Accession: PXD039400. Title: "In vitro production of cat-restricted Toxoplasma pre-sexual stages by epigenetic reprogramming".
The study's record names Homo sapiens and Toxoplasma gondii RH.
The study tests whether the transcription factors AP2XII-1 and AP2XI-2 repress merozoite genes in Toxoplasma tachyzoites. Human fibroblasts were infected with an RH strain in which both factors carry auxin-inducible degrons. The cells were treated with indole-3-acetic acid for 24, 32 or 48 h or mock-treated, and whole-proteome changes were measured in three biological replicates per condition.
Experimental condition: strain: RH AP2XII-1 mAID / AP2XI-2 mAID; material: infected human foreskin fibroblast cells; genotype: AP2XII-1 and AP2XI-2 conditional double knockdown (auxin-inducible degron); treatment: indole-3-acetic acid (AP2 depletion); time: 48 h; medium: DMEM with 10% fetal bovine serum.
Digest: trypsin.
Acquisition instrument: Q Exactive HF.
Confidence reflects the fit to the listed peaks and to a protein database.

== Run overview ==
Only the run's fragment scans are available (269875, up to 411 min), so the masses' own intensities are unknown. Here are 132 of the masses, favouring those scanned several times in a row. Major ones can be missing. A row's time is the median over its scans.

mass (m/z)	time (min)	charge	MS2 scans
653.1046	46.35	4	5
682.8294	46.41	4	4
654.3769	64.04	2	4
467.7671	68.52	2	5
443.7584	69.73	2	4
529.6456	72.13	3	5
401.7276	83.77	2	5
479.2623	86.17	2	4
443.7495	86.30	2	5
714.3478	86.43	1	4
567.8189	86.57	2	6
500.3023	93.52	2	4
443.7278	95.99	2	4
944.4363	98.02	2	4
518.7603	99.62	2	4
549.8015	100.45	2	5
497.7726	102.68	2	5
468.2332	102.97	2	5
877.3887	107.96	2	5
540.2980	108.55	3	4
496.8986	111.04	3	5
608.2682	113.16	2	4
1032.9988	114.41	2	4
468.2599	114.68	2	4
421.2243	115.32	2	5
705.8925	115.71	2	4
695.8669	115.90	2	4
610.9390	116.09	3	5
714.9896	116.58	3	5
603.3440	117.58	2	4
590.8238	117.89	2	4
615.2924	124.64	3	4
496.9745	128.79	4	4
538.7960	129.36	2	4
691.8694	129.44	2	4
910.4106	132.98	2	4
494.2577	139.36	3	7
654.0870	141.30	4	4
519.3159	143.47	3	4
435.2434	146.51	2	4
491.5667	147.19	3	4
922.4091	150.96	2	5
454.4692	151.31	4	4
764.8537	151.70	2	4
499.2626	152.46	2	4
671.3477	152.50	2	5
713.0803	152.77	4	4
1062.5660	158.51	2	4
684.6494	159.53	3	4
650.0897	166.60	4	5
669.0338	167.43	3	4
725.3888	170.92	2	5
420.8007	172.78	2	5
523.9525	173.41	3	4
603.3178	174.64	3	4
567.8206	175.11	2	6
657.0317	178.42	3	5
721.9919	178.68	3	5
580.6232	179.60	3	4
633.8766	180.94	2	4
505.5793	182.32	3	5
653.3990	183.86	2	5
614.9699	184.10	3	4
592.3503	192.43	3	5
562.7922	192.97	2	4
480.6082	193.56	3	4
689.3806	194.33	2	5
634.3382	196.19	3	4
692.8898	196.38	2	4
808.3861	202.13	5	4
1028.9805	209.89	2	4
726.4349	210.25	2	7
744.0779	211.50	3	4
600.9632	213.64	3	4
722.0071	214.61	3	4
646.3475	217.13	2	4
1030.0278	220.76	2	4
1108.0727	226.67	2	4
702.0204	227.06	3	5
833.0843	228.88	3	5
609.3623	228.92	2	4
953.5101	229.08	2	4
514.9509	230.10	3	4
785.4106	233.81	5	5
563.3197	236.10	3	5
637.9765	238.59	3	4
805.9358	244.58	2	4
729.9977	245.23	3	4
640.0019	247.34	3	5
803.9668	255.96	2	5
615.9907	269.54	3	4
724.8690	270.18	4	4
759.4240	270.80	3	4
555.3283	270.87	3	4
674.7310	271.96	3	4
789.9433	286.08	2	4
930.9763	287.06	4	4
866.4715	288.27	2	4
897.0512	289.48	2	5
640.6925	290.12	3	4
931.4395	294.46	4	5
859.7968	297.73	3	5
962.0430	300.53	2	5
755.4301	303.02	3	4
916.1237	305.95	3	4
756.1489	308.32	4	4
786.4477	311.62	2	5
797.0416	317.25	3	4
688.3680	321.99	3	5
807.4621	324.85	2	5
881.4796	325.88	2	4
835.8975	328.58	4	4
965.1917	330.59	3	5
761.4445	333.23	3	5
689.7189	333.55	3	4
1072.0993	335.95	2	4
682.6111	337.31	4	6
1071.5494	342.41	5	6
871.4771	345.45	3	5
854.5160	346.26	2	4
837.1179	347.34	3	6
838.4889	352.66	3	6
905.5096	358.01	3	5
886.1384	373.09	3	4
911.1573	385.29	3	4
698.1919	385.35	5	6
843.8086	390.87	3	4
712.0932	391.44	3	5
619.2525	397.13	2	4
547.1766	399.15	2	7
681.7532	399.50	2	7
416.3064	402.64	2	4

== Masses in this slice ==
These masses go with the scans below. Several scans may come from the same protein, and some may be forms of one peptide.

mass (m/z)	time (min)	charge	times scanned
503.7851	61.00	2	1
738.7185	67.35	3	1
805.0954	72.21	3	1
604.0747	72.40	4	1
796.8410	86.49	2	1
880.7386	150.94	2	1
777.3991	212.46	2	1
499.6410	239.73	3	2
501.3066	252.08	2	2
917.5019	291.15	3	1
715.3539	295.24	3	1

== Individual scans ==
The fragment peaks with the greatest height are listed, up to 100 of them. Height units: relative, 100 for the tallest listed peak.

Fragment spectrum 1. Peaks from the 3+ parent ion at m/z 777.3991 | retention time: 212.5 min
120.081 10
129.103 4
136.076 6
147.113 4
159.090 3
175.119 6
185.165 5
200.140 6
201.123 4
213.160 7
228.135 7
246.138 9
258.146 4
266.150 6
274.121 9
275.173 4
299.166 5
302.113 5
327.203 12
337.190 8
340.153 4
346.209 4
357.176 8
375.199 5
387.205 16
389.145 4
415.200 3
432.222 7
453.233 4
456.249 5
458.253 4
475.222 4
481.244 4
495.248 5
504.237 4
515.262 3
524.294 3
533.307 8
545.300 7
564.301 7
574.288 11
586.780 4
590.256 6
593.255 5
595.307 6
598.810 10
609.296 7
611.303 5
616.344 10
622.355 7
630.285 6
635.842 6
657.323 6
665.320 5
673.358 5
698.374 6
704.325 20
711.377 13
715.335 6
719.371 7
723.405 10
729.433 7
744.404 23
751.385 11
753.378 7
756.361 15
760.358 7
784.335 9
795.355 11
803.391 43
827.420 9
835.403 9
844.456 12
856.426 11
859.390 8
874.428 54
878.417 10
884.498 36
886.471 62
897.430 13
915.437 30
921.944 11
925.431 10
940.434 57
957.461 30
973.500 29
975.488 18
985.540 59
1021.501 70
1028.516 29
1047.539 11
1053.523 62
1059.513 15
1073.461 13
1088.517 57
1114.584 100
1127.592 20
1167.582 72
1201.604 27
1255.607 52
Peptide: TGHAQYGSLLVLDEDLALEQR selected as M+2
Posterior probability: 0.99
Fragment annotation: 1088.517 -> y9; 915.437 -> b9; 973.500 -> y8; 1028.516 -> b10; 1201.604 -> y10; 1127.592 -> b11; 897.430 -> b9-H2O; 844.456 -> y7; 616.344 -> y5; 827.420 -> y7-NH3; 784.335 -> b8-H2O; 729.433 -> y6; 545.300 -> y4; 564.301 -> b11^2+; 432.222 -> y3; 175.119 -> y1; 136.076 -> Y immonium; 698.374 -> y12-H2O^2+; 415.200 -> y3-NH3

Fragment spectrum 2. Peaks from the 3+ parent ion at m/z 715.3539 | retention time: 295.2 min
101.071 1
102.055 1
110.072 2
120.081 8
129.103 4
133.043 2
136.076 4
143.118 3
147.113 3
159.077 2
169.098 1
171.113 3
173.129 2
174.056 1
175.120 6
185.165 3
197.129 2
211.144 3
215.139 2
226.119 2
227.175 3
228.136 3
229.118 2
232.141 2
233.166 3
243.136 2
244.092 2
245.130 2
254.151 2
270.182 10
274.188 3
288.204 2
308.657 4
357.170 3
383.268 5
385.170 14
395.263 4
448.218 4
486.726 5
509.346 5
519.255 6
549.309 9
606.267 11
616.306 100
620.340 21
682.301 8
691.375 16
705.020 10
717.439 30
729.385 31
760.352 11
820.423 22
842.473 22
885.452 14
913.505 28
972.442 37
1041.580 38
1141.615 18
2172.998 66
Peptide: QDEGLGVC[Carbamidomethyl]IMQALLPASEGR
Posterior probability: 0.99
Fragment annotation: 616.306 -> y6; 1041.580 -> y10; 972.442 -> b9; 729.385 -> y7; 913.505 -> y9; 842.473 -> y8; 385.170 -> internal-PASE; 270.182 -> internal-LGV; 682.301 -> b7-NH3; 175.120 -> y1; 519.255 -> y5; 395.263 -> internal-ALLP; 448.218 -> y4; 308.657 -> y6^2+; 171.113 -> internal-GL; 227.175 -> internal-LL; 143.118 -> internal-GL-CO; 211.144 -> internal-LP; 228.136 -> internal-GLG; 232.141 -> y2; 159.077 -> internal-AS; 245.130 -> internal-IM; 133.043 -> C(cam) immonium; 244.092 -> b2; 169.098 -> internal-PA; 101.071 -> a1; 102.055 -> E immonium

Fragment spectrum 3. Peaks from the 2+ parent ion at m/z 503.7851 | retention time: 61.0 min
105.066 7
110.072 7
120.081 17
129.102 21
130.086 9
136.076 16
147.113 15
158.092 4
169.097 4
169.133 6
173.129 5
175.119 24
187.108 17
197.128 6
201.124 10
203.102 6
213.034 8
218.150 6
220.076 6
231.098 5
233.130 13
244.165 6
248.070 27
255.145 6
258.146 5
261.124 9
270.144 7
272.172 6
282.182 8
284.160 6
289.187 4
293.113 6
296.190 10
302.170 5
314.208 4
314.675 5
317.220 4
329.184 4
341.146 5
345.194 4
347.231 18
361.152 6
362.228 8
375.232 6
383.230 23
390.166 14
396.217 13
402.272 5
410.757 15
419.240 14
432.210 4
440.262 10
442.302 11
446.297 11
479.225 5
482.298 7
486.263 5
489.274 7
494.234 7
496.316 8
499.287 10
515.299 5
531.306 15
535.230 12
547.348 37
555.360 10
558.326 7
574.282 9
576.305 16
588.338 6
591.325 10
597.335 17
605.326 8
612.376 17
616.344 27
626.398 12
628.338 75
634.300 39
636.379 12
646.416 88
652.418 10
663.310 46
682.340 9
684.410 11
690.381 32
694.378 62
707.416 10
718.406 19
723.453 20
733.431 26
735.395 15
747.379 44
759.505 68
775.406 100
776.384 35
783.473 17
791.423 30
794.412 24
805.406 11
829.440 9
Peptide: SC[Carbamidomethyl]IVTVTVK
Posterior probability: 0.99
Fragment annotation: 646.416 -> y6; 759.505 -> y7; 547.348 -> y5; 248.070 -> b2; 129.102 -> y1-H2O; 347.231 -> y3; 147.113 -> y1; 446.297 -> y4; 130.086 -> y1-NH3; 220.076 -> a2; 361.152 -> b3

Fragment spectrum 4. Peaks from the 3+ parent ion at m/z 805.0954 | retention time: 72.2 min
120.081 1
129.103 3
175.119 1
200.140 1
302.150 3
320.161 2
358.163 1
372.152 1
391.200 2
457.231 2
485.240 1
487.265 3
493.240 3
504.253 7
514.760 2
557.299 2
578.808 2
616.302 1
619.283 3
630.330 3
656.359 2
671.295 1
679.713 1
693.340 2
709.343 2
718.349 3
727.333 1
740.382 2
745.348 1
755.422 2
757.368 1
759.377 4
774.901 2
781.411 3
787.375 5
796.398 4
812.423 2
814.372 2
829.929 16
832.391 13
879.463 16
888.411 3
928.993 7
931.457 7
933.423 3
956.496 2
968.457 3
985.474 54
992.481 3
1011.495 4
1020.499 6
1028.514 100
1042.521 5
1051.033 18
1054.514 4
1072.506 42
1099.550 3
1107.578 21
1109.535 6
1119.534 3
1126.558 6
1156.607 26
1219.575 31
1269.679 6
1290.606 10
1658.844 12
Peptide: AKLEDVVGSGSTIKPVNVDSQNR
Posterior probability: 0.99
Fragment annotation: 1028.514 -> y9; 1156.607 -> y10; 1107.578 -> y21^2+; 1051.033 -> y20^2+; 879.463 -> y17^2+; 829.929 -> y16^2+; 832.391 -> y7; 1658.844 -> y16; 504.253 -> y4; 928.993 -> y18^2+; 931.457 -> y8; 1269.679 -> y11; 1042.521 -> y20-NH3^2+; 1011.495 -> y9-NH3; 619.283 -> y5; 781.411 -> y22^3+; 718.349 -> y6; 956.496 -> b10; 557.299 -> b5; 578.808 -> y10^2+; 656.359 -> b6; 755.422 -> b7; 814.372 -> y7-H2O; 457.231 -> y8-H2O^2+; 514.760 -> y9^2+; 358.163 -> internal-LED; 200.140 -> b2; 175.119 -> y1

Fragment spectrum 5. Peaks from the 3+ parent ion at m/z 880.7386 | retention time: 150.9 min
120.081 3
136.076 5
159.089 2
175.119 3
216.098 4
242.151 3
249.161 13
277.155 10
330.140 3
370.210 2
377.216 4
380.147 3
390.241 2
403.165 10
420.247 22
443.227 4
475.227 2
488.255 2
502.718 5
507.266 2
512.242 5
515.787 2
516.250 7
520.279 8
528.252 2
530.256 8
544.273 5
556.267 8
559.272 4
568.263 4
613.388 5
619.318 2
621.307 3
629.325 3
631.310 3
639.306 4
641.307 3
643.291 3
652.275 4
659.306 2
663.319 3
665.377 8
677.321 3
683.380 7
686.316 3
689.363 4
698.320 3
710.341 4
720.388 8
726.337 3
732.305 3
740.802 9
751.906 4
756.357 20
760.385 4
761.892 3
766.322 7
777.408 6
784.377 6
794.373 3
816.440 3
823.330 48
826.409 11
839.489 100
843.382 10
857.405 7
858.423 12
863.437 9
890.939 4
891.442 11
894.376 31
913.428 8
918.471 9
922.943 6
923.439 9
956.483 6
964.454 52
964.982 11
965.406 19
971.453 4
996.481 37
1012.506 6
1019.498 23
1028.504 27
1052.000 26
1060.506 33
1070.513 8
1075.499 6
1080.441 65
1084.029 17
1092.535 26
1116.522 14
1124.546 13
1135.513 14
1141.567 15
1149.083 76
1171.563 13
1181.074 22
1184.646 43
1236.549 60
Peptide: SQNLSPTELDTAFGVDAAGNC[Carbamidomethyl]DTTR
Posterior probability: 0.99
Fragment annotation: 1080.441 -> y10; 1236.549 -> y12; 823.330 -> y7; 894.376 -> y8; 965.406 -> y9; 403.165 -> y7-H2O^2+; 530.256 -> b5; 857.405 -> b8; 766.322 -> y6; 512.242 -> b5-H2O; 652.275 -> y5; 377.216 -> y3; 443.227 -> b4; 710.341 -> b7-H2O; 216.098 -> b2; 175.119 -> y1; 330.140 -> b3; 120.081 -> F immonium

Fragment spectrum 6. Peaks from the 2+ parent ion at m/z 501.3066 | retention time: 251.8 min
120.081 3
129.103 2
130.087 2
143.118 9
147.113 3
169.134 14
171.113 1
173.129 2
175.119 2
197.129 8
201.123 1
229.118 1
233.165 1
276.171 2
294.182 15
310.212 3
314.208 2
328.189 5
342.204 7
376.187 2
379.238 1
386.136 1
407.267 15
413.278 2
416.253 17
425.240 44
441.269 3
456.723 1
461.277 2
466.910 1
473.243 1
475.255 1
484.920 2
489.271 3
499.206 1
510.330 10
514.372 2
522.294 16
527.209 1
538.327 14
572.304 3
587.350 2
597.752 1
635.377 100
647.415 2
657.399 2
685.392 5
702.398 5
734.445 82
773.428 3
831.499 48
Peptide: GLPVLDIFK
Posterior probability: 0.99
Fragment annotation: 635.377 -> y5; 734.445 -> y6; 831.499 -> y7; 425.240 -> internal-PVLD; 416.253 -> y7^2+; 522.294 -> y4; 407.267 -> y3; 294.182 -> y2; 169.134 -> internal-PV-CO; 538.327 -> internal-PVLDI; 143.118 -> a2; 197.129 -> internal-PV; 342.204 -> internal-LDI; 685.392 -> internal-PVLDIF; 328.189 -> internal-VLD; 120.081 -> F immonium; 310.212 -> internal-LPV; 147.113 -> y1; 489.271 -> internal-LDIF; 441.269 -> internal-VLDI; 129.103 -> y1-H2O; 376.187 -> internal-DIF; 276.171 -> y2-H2O; 130.087 -> y1-NH3; 229.118 -> internal-LD; 201.123 -> internal-LD-CO; 171.113 -> b2

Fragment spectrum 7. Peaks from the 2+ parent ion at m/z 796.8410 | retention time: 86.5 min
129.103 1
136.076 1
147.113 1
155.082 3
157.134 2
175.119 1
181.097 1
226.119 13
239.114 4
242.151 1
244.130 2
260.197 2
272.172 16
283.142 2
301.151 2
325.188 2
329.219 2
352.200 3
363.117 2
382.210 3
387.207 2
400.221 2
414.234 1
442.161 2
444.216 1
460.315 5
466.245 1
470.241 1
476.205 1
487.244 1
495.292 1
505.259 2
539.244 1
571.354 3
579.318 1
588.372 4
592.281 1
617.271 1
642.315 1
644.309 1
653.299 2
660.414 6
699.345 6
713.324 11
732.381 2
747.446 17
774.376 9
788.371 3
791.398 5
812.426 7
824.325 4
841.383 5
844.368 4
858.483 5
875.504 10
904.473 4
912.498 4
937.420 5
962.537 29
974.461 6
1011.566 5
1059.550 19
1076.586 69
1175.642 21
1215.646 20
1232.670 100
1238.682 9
Peptide: ILC[Carbamidomethyl]MAC[Carbamidomethyl]MPGDGDPR
Posterior probability: 0.90
Fragment annotation: 272.172 -> y2; 713.324 -> y7; 844.368 -> y8; 387.207 -> b3; 175.119 -> y1; 444.216 -> y4

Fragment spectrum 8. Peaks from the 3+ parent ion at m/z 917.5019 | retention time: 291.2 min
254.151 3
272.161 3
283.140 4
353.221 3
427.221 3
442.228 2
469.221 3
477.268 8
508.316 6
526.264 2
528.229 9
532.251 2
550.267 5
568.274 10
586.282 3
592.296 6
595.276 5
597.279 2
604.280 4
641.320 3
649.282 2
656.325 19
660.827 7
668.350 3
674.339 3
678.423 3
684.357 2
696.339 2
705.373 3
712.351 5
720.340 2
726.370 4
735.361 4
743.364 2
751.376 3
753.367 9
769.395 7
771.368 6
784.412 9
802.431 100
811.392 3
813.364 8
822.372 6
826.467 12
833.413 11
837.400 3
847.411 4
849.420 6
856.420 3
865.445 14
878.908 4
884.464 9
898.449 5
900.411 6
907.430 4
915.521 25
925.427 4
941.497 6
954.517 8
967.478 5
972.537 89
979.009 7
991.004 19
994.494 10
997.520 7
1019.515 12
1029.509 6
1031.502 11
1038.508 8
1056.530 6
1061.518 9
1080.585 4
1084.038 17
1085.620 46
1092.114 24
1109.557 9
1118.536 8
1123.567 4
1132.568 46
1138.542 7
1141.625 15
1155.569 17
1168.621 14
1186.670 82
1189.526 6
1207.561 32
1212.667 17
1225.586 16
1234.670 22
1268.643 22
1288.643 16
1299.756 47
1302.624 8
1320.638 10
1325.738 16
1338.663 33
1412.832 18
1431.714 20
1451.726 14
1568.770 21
Peptide: GPQPSTPSLEGSSLLLTLGLPLDSDKK
Posterior probability: 0.99
Fragment annotation: 802.431 -> y7; 972.537 -> y9; 1186.670 -> y11; 1299.756 -> y12; 1085.620 -> y10; 1338.663 -> b14; 1207.561 -> b13-H2O; 915.521 -> y8; 1092.114 -> y21^2+; 1234.670 -> y24^2+; 656.325 -> internal-PLDSDK; 1412.832 -> y13; 1225.586 -> b13; 1451.726 -> b15; 865.445 -> b9; 994.494 -> b10; 1320.638 -> b14-H2O; 568.274 -> b6; 784.412 -> y7-H2O; 528.229 -> internal-PLDSD; 954.517 -> y9-H2O; 477.268 -> y4; 1138.542 -> b12; 592.296 -> y5; 550.267 -> b6-H2O; 283.140 -> b3; 427.221 -> internal-PSLE; 705.373 -> y6
Probable second peptide in the scan: AVTVFNEKEPTAIPWGQAGVHYIC[Carbamidomethyl]ESTGIFLTK [z=4] - 272.161 -> b3; 508.316 -> y4; 678.423 -> y6; 1155.569 -> y10; 1431.714 -> y12

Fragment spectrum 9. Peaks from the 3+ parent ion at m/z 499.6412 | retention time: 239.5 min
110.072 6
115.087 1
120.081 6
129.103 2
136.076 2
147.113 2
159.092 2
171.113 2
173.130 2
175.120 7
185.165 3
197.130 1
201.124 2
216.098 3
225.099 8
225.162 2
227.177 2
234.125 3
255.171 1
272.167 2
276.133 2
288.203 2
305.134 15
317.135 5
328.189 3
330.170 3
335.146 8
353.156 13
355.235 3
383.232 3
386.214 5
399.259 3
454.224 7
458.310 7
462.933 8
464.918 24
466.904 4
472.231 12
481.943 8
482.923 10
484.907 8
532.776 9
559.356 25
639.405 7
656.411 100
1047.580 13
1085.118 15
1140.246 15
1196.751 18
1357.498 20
Peptide: LVDVSTLIPTAIVR
Posterior probability: 0.90
Fragment annotation: 656.411 -> y6; 559.356 -> y5; 458.310 -> y4; 175.120 -> y1; 328.189 -> b3; 185.165 -> a2; 383.232 -> internal-IPTA

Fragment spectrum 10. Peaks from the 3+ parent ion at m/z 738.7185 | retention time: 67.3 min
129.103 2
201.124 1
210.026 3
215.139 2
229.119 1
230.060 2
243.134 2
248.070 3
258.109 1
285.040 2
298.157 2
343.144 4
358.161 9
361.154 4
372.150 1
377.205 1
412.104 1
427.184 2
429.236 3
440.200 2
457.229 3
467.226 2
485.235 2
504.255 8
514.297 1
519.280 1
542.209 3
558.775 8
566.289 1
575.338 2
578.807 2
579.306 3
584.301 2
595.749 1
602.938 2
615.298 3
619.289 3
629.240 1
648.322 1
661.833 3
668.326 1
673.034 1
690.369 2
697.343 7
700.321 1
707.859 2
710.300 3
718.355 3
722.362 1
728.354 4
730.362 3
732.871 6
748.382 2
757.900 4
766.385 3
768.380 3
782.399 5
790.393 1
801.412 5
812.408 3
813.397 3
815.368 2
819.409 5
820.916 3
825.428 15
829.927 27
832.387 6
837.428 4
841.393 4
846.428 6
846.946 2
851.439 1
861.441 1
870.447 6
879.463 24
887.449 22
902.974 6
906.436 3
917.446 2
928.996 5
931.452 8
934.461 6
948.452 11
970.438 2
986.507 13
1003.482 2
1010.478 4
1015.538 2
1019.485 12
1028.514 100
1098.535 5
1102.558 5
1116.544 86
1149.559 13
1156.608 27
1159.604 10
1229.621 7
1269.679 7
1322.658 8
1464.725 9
Against scan 4, this peptide measures about 199.13 Da lighter. Recurring here: that scan's y8, y9, y10, y10^2+, y11, y16^2+, y17^2+ and y18^2+. Moved by the same mass: that scan's b5 to 358.161 (b3 here), b6 to 457.229 (b4 here).
Peptide: LEDVVGSGSTIKPVNVDSQNR
Posterior probability: 0.99
Fragment annotation: 1028.514 -> y9; 1156.608 -> y10; 829.927 -> y16^2+; 879.463 -> y17^2+; 986.507 -> y19^2+; 358.161 -> b3; 931.452 -> y8; 504.255 -> y4; 1269.679 -> y11; 870.447 -> y17-H2O^2+; 832.387 -> y7; 928.996 -> y18^2+; 801.412 -> y15^2+; 757.900 -> y14^2+; 429.236 -> a4; 718.355 -> y6; 820.916 -> y16-H2O^2+; 457.229 -> b4; 243.134 -> b2; 215.139 -> a2; 578.807 -> y10^2+; 815.368 -> y7-NH3; 846.946 -> b17-H2O^2+
Probable second peptide in the scan: C[Carbamidomethyl]SLPAEEDSVLEK [z=2] - 248.070 -> b2; 361.154 -> b3; 575.338 -> y5; 690.369 -> y6; 819.409 -> y7; 948.452 -> y8; 1019.485 -> y9; 1116.544 -> y10; 1229.621 -> y11

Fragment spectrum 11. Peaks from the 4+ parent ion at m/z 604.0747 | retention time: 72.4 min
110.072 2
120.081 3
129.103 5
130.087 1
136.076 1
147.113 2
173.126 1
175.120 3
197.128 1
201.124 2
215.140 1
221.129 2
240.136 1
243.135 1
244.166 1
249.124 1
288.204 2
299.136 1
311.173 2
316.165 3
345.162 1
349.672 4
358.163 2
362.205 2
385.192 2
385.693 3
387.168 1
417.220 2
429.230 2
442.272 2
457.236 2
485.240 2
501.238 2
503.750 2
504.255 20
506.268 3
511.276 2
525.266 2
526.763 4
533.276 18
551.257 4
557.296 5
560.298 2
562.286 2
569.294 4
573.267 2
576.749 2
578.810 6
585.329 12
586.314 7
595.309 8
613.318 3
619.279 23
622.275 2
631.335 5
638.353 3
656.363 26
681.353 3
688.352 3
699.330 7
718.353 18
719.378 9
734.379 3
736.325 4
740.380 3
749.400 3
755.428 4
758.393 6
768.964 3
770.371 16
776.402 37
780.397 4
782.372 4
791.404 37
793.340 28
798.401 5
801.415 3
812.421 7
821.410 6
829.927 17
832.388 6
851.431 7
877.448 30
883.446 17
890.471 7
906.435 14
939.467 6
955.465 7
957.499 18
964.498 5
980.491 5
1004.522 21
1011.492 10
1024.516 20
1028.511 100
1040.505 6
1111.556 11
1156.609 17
Same neutral mass as scan 4, at another charge and at about the same time. The peaks in common include scan 4's y4, y5, y6, y7, y9, y10, y10^2+ and y16^2+.
Peptide: AKLEDVVGSGSTIKPVNVDSQNR
Posterior probability: 0.99
Fragment annotation: 1028.511 -> y9; 656.363 -> b6; 619.279 -> y5; 504.255 -> y4; 718.353 -> y6; 829.927 -> y16^2+; 1156.609 -> y10; 1111.556 -> b22-NH3^2+; 1011.492 -> y9-NH3; 586.314 -> y22^4+; 578.810 -> y10^2+; 832.388 -> y7; 821.410 -> y16-NH3^2+; 939.467 -> b10-NH3; 557.296 -> b5; 755.428 -> b7; 801.415 -> y15^2+; 175.120 -> y1; 749.400 -> y14-NH3^2+; 638.353 -> b6-H2O; 457.236 -> y8-H2O^2+; 311.173 -> internal-PVN; 358.163 -> internal-LED; 442.272 -> b4; 525.266 -> internal-PVNVD; 417.220 -> y3

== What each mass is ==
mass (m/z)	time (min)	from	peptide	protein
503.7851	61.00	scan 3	SC[Carbamidomethyl]IVTVTVK	SAG-related sequence SRS17B (B9PVA3)
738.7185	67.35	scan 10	LEDVVGSGSTIKPVNVDSQNR	SAG-related sequence SRS17B (B9PVA3)
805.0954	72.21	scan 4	AKLEDVVGSGSTIKPVNVDSQNR	SAG-related sequence SRS17B (B9PVA3)
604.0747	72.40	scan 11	AKLEDVVGSGSTIKPVNVDSQNR	SAG-related sequence SRS17B (B9PVA3)
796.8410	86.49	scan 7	ILC[Carbamidomethyl]MAC[Carbamidomethyl]MPGDGDPR	SAG-related sequence SRS17B (B9PVA3)
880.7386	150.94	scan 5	SQNLSPTELDTAFGVDAAGNC[Carbamidomethyl]DTTR	SAG-related sequence SRS17B (B9PVA3)
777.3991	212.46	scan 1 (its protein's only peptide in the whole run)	TGHAQYGSLLVLDEDLALEQR selected as M+2	tRNA (cytosine(38)-C(5))-methyltransferase (A0A0F7USX7) (rests on one peptide)
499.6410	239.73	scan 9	LVDVSTLIPTAIVR	SAG-related sequence SRS17B (B9PVA3)
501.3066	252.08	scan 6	GLPVLDIFK	SAG-related sequence SRS17B (B9PVA3)
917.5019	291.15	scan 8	GPQPSTPSLEGSSLLLTLGLPLDSDKK	SAG-related sequence SRS17B (B9PVA3)
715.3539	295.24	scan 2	QDEGLGVC[Carbamidomethyl]IMQALLPASEGR	SAG-related sequence SRS17B (B9PVA3)

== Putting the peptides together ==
- Scans 2, 3, 4, 5, 6, 7, 8, 9, 10 and 11: 9 peptides of SAG-related sequence SRS17B (BN1205_010660, B9PVA3, Toxoplasma gondii). These scans cover residues 108-173, 188-196, 235-243, 258-280 and 299-332 of its 379 residues.